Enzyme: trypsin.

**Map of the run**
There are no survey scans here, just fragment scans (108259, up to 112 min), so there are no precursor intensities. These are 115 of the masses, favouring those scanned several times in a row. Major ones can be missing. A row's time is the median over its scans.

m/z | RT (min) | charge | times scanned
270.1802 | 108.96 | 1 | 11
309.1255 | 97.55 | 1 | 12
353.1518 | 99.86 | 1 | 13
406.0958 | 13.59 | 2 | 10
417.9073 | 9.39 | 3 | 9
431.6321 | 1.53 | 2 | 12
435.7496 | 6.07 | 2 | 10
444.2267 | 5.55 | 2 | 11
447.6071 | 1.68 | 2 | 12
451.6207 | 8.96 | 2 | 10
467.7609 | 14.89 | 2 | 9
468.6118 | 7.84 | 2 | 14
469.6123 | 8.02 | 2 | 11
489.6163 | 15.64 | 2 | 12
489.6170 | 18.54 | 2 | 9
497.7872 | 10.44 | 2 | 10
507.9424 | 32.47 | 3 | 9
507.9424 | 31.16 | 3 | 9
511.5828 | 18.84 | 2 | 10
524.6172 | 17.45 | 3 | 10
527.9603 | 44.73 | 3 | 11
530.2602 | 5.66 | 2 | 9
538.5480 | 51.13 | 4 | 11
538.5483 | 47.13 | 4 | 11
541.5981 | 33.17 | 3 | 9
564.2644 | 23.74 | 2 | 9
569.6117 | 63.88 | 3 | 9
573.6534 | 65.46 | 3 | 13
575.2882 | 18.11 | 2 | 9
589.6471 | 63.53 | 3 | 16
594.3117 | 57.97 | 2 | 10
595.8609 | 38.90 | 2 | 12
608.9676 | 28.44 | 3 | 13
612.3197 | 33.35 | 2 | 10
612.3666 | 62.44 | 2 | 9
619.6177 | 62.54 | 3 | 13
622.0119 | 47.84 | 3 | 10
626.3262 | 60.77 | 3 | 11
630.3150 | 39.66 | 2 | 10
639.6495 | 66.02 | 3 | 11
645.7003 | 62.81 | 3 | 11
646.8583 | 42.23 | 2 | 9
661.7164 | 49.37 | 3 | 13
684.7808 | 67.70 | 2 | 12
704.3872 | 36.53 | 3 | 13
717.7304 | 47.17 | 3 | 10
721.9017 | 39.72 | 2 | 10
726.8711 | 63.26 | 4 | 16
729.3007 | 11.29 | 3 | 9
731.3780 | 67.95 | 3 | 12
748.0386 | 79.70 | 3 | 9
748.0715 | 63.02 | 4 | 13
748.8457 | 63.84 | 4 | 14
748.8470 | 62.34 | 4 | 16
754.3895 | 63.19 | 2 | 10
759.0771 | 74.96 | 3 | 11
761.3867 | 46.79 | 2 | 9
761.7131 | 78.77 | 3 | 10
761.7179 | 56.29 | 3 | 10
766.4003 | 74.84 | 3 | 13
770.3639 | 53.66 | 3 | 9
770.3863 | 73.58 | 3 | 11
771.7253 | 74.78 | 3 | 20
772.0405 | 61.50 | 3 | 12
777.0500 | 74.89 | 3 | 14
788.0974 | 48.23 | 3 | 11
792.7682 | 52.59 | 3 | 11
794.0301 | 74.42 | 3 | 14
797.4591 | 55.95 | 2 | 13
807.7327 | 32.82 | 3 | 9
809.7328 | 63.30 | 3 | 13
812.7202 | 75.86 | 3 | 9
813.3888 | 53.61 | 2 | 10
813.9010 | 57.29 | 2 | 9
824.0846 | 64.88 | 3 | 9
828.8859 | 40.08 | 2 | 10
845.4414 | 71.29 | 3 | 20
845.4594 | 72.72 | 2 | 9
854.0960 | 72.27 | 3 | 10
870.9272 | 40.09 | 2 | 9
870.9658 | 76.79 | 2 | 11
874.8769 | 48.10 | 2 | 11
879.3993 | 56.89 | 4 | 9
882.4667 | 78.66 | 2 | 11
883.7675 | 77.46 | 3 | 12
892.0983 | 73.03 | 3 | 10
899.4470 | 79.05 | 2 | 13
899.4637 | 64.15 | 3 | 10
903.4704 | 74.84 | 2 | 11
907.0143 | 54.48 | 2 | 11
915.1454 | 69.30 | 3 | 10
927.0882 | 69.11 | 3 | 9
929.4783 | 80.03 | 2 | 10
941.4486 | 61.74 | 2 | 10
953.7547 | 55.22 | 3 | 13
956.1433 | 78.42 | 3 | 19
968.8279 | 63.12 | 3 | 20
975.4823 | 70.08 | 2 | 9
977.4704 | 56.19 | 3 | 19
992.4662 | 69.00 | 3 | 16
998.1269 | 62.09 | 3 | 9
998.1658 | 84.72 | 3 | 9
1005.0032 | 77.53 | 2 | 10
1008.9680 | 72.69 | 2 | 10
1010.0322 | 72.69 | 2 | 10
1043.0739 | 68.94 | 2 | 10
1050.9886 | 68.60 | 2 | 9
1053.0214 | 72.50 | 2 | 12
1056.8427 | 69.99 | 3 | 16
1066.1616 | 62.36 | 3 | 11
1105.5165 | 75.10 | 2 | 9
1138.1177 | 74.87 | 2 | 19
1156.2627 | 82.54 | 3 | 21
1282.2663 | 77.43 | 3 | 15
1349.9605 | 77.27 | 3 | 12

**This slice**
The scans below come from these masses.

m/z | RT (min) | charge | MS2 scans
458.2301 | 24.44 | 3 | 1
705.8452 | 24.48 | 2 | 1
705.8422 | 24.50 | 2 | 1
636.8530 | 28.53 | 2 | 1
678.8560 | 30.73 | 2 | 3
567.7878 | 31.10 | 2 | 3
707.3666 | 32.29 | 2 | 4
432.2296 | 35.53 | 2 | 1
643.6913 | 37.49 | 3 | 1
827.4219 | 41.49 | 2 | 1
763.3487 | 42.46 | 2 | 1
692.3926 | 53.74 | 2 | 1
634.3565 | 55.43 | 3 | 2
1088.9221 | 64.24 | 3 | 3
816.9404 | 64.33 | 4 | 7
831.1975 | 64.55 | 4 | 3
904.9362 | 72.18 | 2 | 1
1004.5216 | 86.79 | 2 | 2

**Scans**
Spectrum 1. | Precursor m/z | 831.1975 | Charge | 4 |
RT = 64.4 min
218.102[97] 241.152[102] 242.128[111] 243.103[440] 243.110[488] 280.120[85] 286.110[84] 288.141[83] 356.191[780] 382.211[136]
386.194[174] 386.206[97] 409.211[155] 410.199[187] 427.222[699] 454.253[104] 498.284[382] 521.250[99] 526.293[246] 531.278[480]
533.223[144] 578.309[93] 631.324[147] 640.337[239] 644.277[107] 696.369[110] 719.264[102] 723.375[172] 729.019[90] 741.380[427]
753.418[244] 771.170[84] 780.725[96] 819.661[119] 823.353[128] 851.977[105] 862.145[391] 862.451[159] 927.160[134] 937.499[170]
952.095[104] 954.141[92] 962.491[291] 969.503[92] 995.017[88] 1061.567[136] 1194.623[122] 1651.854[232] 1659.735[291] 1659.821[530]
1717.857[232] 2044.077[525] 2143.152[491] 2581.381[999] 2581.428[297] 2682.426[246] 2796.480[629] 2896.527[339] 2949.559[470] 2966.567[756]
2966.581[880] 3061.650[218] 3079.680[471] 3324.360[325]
Assignment: (+57.02)-GQLAVNTPVEIVGIRPTQQTTVTSIETFHK
ID confidence: 0.40
Identified fragments:
243.110  b2
356.191  b3
409.211  b4-H2O
410.199  b4-NH3
427.222  b4
526.293  b5
531.278  y9++
640.337  b6
696.369  y12++
723.375  b7-H2O
741.380  b7
937.499  b9
962.491  y8
1061.567  y9
1717.857  y15
2044.077  y18
2143.152  y19
2581.381  y23
2682.426  y24
2796.480  y25
2949.559  y27-NH3
2966.581  y27
3061.650  y28-H2O
3079.680  y28

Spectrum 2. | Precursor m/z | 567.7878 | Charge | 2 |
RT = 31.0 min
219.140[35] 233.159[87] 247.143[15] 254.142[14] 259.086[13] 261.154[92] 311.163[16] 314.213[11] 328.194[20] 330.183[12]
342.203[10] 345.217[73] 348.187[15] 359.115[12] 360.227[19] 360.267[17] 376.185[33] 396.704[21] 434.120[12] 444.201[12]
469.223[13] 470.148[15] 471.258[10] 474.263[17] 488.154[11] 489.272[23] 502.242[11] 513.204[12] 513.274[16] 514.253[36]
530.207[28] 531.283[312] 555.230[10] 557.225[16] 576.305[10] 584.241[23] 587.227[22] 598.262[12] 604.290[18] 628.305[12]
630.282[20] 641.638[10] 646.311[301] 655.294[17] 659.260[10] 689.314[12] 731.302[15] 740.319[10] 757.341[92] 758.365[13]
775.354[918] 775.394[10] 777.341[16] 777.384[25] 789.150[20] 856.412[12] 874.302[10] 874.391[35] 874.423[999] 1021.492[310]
Assignment: IFVEDGEGIR
ID confidence: 0.99
Identified fragments:
247.143  internal-FV
328.194  y3-NH3
359.115  internal-DGEG
360.227  b3
376.185  internal-FVE
471.258  b4-H2O
474.263  y4
489.272  b4
502.242  y9-H2O++
513.274  y5-H2O
514.253  y5-NH3
531.283  y5
604.290  b5
628.305  y6-H2O
646.311  y6
757.341  y7-H2O
775.354  y7
856.412  y8-H2O
874.423  y8
1021.492  y9

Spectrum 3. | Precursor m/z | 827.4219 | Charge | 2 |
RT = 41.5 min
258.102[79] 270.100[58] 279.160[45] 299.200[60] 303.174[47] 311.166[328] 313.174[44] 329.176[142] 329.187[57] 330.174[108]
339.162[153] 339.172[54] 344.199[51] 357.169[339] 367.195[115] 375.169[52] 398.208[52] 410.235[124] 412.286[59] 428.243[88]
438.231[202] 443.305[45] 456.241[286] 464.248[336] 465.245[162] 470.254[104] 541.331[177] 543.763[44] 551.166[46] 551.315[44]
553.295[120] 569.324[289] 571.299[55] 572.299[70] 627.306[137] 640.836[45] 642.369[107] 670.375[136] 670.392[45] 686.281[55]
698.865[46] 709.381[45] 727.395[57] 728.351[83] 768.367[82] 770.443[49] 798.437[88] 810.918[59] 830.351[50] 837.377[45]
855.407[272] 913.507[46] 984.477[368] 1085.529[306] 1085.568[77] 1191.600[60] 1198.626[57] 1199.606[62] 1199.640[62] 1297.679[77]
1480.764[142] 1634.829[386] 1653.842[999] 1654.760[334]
Assignment: EAGVVLTGAGATYPYGK
ID confidence: 0.99
Identified fragments:
339.162  b4-H2O
357.169  b4
367.195  y3
438.231  b5-H2O
456.241  b5
464.248  y4
541.331  a6
551.315  b6-H2O
569.324  b6
627.306  y5
640.836  y13-NH3++
670.375  b7
698.865  y14++
709.381  b8-H2O
727.395  b8
728.351  y6
798.437  b9
984.477  y10
1085.529  y11
1198.626  y12
1199.640  y12 isotope
1297.679  y13
1653.842  prec

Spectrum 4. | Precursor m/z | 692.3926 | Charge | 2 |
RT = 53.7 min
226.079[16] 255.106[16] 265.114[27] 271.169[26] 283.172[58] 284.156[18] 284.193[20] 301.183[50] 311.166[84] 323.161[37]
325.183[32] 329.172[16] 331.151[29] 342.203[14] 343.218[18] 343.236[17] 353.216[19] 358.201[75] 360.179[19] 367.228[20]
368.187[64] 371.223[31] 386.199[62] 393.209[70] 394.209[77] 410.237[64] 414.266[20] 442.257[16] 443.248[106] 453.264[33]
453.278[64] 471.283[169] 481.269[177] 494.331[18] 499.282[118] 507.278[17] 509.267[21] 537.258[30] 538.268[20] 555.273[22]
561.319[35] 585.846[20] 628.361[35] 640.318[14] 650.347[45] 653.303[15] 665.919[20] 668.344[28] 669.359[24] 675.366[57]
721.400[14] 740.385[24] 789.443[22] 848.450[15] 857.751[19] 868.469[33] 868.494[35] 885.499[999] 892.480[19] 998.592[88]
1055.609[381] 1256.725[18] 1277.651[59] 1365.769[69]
Assignment: GASIGLPLNETLAK
ID confidence: 0.90
Identified fragments:
284.193  internal-IGL
311.166  b4-H2O
325.183  internal-PLN
368.187  b5-H2O
371.223  internal-SIGL
386.199  b5
414.266  y4-H2O
443.248  y8++
481.269  b6-H2O
499.282  b6
555.273  internal-PLNET
561.319  y5
628.361  y12++
675.366  y6
868.469  y8-NH3
885.499  y8
998.592  y9
1055.609  y10

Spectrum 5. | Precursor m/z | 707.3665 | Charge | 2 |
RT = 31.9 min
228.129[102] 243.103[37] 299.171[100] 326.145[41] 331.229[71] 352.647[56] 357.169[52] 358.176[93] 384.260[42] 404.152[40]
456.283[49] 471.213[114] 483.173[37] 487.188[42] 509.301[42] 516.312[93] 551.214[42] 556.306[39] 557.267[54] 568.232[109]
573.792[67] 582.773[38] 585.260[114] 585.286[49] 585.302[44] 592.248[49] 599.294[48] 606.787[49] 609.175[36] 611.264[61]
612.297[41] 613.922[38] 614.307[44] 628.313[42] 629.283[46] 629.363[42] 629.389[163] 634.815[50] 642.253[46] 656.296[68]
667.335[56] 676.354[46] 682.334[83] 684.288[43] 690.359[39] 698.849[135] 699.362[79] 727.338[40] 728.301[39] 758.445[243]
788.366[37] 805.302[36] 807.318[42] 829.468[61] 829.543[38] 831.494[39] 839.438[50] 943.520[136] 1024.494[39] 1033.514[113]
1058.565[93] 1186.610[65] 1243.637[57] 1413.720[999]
Assignment: (+57.02)-LGENNAELNALAK
ID confidence: 0.85
Identified fragments:
228.129  b2
299.171  internal-LNA
331.229  y3
357.169  b3
384.260  y4-H2O
471.213  b4
516.312  y5
557.267  a5
568.232  b5-NH3
585.260  b5
585.286  y11-NH3++
629.389  y6
656.296  b6
698.849  prec-NH3++
758.445  y7
829.468  y8
943.520  y9
1186.610  y11
1243.637  y12
1413.720  prec

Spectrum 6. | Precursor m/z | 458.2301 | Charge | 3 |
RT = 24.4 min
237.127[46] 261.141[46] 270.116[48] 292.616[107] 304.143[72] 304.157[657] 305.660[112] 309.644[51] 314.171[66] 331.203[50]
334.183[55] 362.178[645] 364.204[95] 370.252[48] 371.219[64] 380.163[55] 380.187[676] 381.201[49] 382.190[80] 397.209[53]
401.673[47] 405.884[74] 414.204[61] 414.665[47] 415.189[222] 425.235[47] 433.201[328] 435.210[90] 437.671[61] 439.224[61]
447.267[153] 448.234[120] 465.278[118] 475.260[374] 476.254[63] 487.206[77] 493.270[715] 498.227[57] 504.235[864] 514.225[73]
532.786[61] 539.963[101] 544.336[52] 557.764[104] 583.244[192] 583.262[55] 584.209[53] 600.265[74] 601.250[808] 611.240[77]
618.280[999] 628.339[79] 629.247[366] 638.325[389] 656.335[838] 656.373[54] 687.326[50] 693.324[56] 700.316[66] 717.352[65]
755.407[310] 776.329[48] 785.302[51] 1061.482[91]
Assignment: ELHIYVNAEER
ID confidence: 0.99
Identified fragments:
304.157  y2
309.644  y5++
362.178  b3-H2O
380.187  b3
415.189  y3-H2O
433.201  y3
465.278  a4
475.260  b4-H2O
487.206  y4-NH3
493.270  b4
504.235  y4
600.265  y5-H2O
601.250  y5-NH3
618.280  y5
628.339  a5
638.325  b5-H2O
656.335  b5
700.316  y6-NH3
717.352  y6
755.407  b6

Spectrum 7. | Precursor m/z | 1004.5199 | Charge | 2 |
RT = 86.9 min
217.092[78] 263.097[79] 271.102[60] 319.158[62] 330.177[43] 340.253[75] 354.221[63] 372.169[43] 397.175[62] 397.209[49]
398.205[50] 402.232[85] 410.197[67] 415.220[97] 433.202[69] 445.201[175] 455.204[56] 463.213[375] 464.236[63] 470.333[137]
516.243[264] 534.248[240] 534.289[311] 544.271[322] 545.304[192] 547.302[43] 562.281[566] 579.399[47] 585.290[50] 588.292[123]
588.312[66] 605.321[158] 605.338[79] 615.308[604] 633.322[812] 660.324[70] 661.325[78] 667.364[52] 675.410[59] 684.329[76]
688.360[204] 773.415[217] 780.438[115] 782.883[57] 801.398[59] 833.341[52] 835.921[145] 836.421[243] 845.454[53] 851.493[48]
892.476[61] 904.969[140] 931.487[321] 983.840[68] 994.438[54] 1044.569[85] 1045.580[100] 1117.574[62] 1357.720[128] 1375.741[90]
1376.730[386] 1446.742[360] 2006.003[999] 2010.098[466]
Assignment: TVFDVAPAYLSALDGAELR
ID confidence: 0.90
Identified fragments:
330.177  b3-H2O
445.201  b4-H2O
463.213  b4
534.289  a5
544.271  b5-H2O
545.304  y5
562.281  b5
615.308  b6-H2O
633.322  b6
660.324  y6
688.360  y13++
773.415  y7
931.487  y9
1044.569  y10
1045.580  y10 isotope
1357.720  y13-H2O
1375.741  y13
1446.742  y14

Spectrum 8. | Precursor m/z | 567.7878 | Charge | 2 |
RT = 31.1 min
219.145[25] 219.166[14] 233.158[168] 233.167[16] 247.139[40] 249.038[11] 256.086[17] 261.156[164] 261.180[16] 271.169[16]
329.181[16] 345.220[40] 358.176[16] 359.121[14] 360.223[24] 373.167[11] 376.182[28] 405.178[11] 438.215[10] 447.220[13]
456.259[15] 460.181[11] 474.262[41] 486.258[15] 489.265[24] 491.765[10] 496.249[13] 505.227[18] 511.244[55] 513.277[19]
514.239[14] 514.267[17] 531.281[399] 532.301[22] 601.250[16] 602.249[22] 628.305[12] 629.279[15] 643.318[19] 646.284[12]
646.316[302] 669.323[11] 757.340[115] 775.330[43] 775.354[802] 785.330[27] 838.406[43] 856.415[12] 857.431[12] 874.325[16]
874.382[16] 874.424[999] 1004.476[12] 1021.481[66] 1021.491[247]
Same precursor as scan 2 and at about the same time. The peaks in common include scan 2's b3, b4, y4, y5, y6, y7, y8 and y9.
Assignment: IFVEDGEGIR
ID confidence: 0.99
Identified fragments:
219.145  internal-FV-CO
233.167  a2
247.139  internal-FV
261.156  b2
271.169  y2-NH3
345.220  y3
360.223  b3
376.182  internal-FVE
456.259  y4-H2O
474.262  y4
489.265  b4
511.244  y9++
513.277  y5-H2O
531.281  y5
628.305  y6-H2O
629.279  y6-NH3
646.316  y6
757.340  y7-H2O
775.354  y7
856.415  y8-H2O
874.424  y8
1021.491  y9

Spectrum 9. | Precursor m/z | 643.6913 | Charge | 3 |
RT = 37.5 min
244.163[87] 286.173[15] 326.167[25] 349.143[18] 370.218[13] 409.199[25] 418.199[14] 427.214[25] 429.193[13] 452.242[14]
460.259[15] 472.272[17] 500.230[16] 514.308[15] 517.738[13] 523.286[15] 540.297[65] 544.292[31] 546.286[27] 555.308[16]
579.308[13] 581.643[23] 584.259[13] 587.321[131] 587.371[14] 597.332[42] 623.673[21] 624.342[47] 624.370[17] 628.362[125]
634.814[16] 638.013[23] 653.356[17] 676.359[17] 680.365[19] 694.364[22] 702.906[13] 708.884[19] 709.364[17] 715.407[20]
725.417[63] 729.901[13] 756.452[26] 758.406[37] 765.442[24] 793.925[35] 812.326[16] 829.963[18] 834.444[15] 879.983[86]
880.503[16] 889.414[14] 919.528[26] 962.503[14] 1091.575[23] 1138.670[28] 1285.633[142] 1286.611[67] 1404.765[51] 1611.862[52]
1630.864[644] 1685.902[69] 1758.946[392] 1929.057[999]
Assignment: AVKPEVTLGDYKGVEVPK
ID confidence: 0.99
Identified fragments:
244.163  y2
286.173  y5++
326.167  internal-PEV
370.218  y7-NH3++
427.214  internal-PEVT
460.259  y8++
472.272  y4
540.297  internal-PEVTL
544.292  y15+++
546.286  y10++
587.321  b11++
624.370  b6
628.362  y6
638.013  prec-NH3+++
653.356  y12++
694.364  y13-NH3++
725.417  b7
756.452  y7
758.406  y14-H2O++
793.925  b15++
834.444  b16-H2O++
879.983  y16++
919.528  y8
1091.575  y10
1404.765  y13
1630.864  y15
1685.902  b16
1758.946  y16
1929.057  prec

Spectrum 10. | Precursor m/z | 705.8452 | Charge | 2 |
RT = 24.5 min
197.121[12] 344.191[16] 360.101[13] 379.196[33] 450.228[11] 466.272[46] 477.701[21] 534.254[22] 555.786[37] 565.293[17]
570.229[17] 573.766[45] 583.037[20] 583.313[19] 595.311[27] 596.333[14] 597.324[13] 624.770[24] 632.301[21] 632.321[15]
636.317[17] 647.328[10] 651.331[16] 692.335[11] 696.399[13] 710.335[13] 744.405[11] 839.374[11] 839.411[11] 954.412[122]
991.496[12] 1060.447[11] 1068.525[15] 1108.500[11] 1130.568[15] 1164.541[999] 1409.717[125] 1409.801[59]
Assignment: FVPIDEDEYKR
ID confidence: 0.99
Identified fragments:
344.191  b3
360.101  internal-DED
466.272  y3
477.701  y7++
534.254  y8++
573.766  y9-H2O++
595.311  y4
632.321  y10++
692.335  y5-H2O
710.335  y5
839.374  y6
954.412  y7
1108.500  b9
1164.541  y9

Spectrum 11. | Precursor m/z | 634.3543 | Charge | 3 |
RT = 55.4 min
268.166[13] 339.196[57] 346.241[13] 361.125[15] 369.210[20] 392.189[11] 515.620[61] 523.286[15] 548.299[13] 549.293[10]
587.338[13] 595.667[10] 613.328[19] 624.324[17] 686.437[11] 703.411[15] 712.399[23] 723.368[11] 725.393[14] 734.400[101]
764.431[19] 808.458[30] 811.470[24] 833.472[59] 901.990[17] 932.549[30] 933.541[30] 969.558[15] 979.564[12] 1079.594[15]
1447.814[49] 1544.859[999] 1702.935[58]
Assignment: VVSAPPGLTFVVVSSDAKK
ID confidence: 0.99
Identified fragments:
268.166  b3-H2O
339.196  b4-H2O
346.241  y3
369.210  internal-PGLT
548.299  y5
703.411  b8-H2O
734.400  y7
764.431  y15-NH3++
808.458  y16++
833.472  y8
932.549  y9
969.558  b10
1079.594  y10
1447.814  y14
1544.859  y15
1702.935  y17

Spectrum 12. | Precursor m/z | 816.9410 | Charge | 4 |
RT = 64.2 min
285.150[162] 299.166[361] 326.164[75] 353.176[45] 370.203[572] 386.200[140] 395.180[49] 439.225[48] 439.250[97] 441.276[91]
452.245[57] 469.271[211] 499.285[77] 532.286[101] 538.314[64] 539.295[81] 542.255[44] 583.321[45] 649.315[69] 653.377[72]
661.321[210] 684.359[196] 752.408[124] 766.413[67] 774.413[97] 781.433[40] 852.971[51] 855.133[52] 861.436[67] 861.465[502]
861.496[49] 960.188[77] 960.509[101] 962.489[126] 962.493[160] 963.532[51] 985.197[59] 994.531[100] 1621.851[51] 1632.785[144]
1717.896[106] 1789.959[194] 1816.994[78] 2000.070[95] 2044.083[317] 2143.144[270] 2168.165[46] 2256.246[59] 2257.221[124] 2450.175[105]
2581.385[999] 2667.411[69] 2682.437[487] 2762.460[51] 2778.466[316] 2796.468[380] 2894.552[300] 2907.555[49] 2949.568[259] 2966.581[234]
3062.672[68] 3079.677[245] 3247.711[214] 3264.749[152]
Assignment: GQLAVNTPVEIVGIRPTQQTTVTSIETFHK
ID confidence: 0.99
Identified fragments:
299.166  b3
353.176  b4-NH3
370.203  b4
386.200  internal-AVNT
439.250  internal-PVEI
452.245  b5-NH3
469.271  b5
532.286  y4
583.321  b6
661.321  y5
684.359  b7
774.413  y6
781.433  b8
861.436  y7
962.493  y8
1717.896  y15
2044.083  y18
2143.144  y19
2256.246  y20
2581.385  y23
2682.437  y24
2778.466  y25-H2O
2796.468  y25
2949.568  y27-NH3
2966.581  y27
3062.672  y28-NH3
3079.677  y28
3264.749  prec

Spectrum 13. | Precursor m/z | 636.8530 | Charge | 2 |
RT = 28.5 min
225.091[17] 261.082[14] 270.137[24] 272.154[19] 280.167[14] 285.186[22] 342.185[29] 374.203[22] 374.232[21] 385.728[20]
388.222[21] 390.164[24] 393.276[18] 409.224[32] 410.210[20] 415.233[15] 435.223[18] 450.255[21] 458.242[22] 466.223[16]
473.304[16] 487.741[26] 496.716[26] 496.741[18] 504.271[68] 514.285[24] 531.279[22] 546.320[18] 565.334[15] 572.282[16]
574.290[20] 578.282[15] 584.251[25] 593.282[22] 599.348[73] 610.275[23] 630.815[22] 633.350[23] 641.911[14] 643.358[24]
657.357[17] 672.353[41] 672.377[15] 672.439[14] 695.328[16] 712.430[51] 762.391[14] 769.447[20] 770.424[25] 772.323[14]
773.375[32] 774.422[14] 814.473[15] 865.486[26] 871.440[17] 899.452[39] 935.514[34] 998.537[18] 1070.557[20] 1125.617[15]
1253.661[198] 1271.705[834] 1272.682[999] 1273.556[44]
Assignment: HSLAYVVEVAGK
ID confidence: 0.50
Identified fragments:
409.224  b4
572.282  b5
770.424  b7
899.452  b8
935.514  y9
998.537  b9

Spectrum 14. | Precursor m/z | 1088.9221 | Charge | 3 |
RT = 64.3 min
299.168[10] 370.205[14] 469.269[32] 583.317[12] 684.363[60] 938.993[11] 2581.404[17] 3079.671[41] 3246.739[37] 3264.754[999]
The same neutral mass as scan 12, in a different charge state and at about the same time. The peaks in common include scan 12's b3, b4, b5, b6, b7, y23 and y28.
Assignment: GQLAVNTPVEIVGIRPTQQTTVTSIETFHK
ID confidence: 0.60
Identified fragments:
299.168  b3
370.205  b4
469.269  b5
583.317  b6
684.363  b7
2581.404  y23
3079.671  y28
3264.754  prec

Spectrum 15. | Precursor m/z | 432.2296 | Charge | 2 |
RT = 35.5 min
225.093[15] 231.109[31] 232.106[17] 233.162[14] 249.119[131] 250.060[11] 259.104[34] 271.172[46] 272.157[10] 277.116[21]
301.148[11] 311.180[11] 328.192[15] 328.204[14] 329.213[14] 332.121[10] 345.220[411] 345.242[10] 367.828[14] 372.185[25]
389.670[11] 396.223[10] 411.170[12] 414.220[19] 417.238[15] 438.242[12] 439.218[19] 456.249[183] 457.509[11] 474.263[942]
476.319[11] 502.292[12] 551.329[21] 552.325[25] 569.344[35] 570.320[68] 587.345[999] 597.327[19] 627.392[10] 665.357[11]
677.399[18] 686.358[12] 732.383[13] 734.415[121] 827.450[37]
Assignment: EFLEGLR
ID confidence: 0.85
Identified fragments:
249.119  a2
259.104  b2-H2O
271.172  y2-NH3
277.116  b2
328.192  y3-NH3
345.220  y3
372.185  b3-H2O
456.249  y4-H2O
474.263  y4
570.320  y5-NH3
587.345  y5
734.415  y6

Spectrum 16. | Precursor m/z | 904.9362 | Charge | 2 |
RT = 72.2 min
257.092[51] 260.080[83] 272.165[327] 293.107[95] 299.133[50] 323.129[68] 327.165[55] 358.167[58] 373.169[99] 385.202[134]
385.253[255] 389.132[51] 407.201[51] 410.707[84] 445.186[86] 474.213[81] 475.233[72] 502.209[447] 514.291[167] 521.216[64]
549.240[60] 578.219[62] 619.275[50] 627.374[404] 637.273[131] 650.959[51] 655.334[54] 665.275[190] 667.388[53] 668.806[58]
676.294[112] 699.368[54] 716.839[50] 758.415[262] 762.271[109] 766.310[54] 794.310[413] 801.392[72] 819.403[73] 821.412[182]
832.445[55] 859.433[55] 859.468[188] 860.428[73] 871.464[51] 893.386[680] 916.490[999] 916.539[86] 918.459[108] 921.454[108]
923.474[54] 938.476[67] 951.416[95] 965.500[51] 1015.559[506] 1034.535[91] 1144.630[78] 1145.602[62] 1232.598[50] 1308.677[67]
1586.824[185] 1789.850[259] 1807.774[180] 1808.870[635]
Assignment: GSDLEYEVGTMIEIPR
ID confidence: 0.99
Identified fragments:
272.165  y2
373.169  b4
385.253  y3
445.186  internal-SDLE
474.213  a5
502.209  b5
514.291  y4
627.374  y5
665.275  b6
758.415  y6
794.310  b7
859.468  y7
893.386  b8
916.490  y8
1015.559  y9
1808.870  prec

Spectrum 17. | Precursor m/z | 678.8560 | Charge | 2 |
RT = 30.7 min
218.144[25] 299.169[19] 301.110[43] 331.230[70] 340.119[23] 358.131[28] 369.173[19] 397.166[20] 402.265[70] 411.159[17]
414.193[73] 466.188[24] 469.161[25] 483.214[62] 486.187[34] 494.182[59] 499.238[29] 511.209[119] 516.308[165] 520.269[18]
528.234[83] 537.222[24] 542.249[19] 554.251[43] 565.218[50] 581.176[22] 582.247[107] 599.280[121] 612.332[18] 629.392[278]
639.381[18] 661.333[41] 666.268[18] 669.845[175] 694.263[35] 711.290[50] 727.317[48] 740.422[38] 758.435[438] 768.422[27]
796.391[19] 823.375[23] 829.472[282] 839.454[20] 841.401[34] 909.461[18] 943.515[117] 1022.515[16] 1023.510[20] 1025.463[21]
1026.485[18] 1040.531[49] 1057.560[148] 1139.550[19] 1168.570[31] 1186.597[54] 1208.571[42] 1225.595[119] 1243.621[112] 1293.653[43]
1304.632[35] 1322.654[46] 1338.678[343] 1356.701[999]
Relative to scan 5, the neutral mass is about 57.02 Da lighter. The peaks in common include scan 5's y3, y5, y6, y7, y8, y9, y11 and y12. Shifted by that mass: scan 5's b4 to 414.193, b5 to 528.234, b6 to 599.280.
Assignment: LGENNAELNALAK
ID confidence: 0.99
Identified fragments:
218.144  y2
299.169  internal-LNA
301.110  internal-GEN
331.230  y3
358.131  internal-ENN
397.166  b4-NH3
402.265  y4
414.193  b4
511.209  b5-NH3
516.308  y5
520.269  y10-H2O++
528.234  b5
582.247  b6-NH3
599.280  b6
629.392  y6
669.845  prec-H2O++
711.290  b7-NH3
740.422  y7-H2O
758.435  y7
823.375  b8-H2O
829.472  y8
841.401  b8
943.515  y9
1026.485  b10
1040.531  y10-NH3
1057.560  y10
1139.550  b11
1168.570  y11-H2O
1186.597  y11
1225.595  y12-H2O
1243.621  y12
1356.701  prec

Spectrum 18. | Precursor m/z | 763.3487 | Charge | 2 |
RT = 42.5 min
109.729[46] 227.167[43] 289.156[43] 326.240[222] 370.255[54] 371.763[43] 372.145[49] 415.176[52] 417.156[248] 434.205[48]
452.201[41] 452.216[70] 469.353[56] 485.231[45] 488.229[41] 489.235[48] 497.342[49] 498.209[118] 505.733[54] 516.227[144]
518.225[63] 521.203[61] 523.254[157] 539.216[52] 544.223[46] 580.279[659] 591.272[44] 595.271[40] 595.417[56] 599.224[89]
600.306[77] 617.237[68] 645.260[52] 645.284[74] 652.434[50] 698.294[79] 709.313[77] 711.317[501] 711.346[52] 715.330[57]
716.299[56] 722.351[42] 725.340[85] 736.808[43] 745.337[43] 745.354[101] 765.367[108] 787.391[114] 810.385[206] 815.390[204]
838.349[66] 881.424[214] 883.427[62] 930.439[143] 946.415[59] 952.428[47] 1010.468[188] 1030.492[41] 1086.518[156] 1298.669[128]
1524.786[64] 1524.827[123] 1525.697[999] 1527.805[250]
Assignment: TEADVEAVMGAYNR
ID confidence: 0.99
Identified fragments:
289.156  y2
415.176  internal-EADV
417.156  b4
452.216  y3
488.229  a5
498.209  b5-H2O
505.733  y9++
516.227  b5
523.254  y4
580.279  y5
645.284  b6
698.294  b7-H2O
711.317  y6
716.299  b7
810.385  y7
815.390  b8
881.424  y8
946.415  b9
1010.468  y9

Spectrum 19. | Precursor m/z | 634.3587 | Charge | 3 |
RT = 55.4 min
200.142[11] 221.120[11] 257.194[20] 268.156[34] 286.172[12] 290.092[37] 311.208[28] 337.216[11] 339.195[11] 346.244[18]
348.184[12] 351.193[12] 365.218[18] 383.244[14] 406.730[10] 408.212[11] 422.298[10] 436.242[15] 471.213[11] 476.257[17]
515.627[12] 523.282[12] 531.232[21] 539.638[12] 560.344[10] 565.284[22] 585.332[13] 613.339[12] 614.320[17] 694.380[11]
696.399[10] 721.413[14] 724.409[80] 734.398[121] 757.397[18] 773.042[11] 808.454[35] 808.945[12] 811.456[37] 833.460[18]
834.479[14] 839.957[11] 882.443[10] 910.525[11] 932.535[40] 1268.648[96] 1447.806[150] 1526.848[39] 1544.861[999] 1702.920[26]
Same precursor as scan 11 and at about the same time. Recurring here: that scan's y3, y7, y8, y9, y14, y15, y16++ and y17.
Assignment: VVSAPPGLTFVVVSSDAKK
ID confidence: 0.99
Identified fragments:
257.194  y2-H2O
286.172  b3
339.195  b4-H2O
346.244  y3
365.218  internal-PPGL
721.413  b8
724.409  y14++
734.398  y7
808.454  y16++
833.460  y8
932.535  y9
1447.806  y14
1526.848  y15-H2O
1544.861  y15
1702.920  y17

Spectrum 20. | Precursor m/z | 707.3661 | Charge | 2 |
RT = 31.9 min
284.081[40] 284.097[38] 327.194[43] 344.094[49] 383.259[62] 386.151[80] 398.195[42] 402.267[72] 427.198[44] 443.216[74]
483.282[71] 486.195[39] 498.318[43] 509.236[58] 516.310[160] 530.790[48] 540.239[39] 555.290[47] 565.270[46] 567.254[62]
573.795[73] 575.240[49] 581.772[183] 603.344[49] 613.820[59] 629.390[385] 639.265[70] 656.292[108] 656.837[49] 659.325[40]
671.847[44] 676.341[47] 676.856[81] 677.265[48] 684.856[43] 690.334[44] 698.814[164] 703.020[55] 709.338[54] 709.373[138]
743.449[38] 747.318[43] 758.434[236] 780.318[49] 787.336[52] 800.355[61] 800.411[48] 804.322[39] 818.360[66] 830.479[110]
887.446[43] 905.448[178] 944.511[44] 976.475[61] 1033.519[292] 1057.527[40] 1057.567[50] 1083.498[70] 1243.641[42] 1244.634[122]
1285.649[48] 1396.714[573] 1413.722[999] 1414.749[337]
Same precursor as scan 5 and at about the same time. The peaks in common include scan 5's b6, y5, y6 and y7.
Assignment: (+57.02)-LGENNAELNALAK
ID confidence: 0.55
Runners-up: LGE(+57.02)NNAELNALAK (0.10)
Identified fragments (top candidate):
402.267  y4
516.310  y5
567.254  b5-H2O
629.390  y6
639.265  b6-NH3
656.292  b6
758.434  y7
1057.567  y10
1083.498  b10
1413.722  prec

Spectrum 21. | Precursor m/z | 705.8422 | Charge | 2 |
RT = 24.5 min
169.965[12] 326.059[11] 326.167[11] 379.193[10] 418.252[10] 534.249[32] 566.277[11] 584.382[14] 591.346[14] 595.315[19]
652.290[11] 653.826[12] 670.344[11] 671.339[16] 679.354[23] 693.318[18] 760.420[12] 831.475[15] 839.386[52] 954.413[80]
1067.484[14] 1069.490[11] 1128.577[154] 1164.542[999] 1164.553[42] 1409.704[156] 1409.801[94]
The same precursor as scan 10 and at about the same time. The peaks in common include scan 10's y4, y6, y7, y8++ and y9.
Assignment: FVPIDEDEYKR
ID confidence: 0.90
Identified fragments:
534.249  y8++
595.315  y4
693.318  y5-NH3
839.386  y6
954.413  y7
1067.484  y8
1164.553  y9

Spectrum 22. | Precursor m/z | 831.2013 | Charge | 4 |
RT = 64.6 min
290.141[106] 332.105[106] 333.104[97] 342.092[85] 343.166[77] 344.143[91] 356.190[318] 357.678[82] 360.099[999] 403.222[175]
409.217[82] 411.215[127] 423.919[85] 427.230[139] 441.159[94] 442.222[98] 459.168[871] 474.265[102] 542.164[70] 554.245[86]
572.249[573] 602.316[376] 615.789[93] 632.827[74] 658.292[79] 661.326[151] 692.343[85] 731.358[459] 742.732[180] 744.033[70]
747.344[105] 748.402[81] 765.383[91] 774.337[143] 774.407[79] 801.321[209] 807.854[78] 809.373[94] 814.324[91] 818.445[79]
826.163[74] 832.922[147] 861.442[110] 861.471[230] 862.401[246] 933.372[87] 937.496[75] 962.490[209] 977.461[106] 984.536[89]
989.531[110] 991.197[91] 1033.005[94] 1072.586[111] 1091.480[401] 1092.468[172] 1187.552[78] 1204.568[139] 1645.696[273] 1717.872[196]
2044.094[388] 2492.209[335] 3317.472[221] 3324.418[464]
Assignment: (+57.02)-GQLAVNTPVEIVGIRPTQQTTVTSIETFHK
ID confidence: 0.30
Identified fragments:
356.190  b3
409.217  b4-H2O
427.230  b4
661.326  y5
774.407  y6
861.442  y7
937.496  b9
962.490  y8
989.531  y27+++
1717.872  y15
2044.094  y18

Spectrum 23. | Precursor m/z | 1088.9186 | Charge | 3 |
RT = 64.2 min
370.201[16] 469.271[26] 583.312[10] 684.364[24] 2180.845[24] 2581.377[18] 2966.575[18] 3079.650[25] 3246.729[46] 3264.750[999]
The same neutral mass as scan 12, at another charge and at about the same time. The peaks in common include scan 12's b4, b5, b6, b7, y23, y27 and y28.
Assignment: GQLAVNTPVEIVGIRPTQQTTVTSIETFHK
ID confidence: 0.60
Identified fragments:
370.201  b4
469.271  b5
583.312  b6
684.364  b7
2581.377  y23
2966.575  y27
3079.650  y28
3264.750  prec

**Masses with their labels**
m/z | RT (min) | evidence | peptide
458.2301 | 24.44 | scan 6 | ELHIYVNAEER
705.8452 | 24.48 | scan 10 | FVPIDEDEYKR
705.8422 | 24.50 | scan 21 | FVPIDEDEYKR
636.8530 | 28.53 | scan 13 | HSLAYVVEVAGK (uncertain)
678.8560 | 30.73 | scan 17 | LGENNAELNALAK
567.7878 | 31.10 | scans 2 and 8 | IFVEDGEGIR
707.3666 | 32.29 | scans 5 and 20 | (+57.02)-LGENNAELNALAK
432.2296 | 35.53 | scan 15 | EFLEGLR
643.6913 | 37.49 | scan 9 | AVKPEVTLGDYKGVEVPK
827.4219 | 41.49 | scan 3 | EAGVVLTGAGATYPYGK
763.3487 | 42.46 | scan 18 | TEADVEAVMGAYNR
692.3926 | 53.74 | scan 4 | GASIGLPLNETLAK
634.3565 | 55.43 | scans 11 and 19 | VVSAPPGLTFVVVSSDAKK
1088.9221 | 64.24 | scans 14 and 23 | GQLAVNTPVEIVGIRPTQQTTVTSIETFHK (uncertain)
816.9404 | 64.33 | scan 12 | GQLAVNTPVEIVGIRPTQQTTVTSIETFHK
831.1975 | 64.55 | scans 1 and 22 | (+57.02)-GQLAVNTPVEIVGIRPTQQTTVTSIETFHK (only a guess)
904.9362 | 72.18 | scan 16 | GSDLEYEVGTMIEIPR
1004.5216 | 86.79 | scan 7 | TVFDVAPAYLSALDGAELR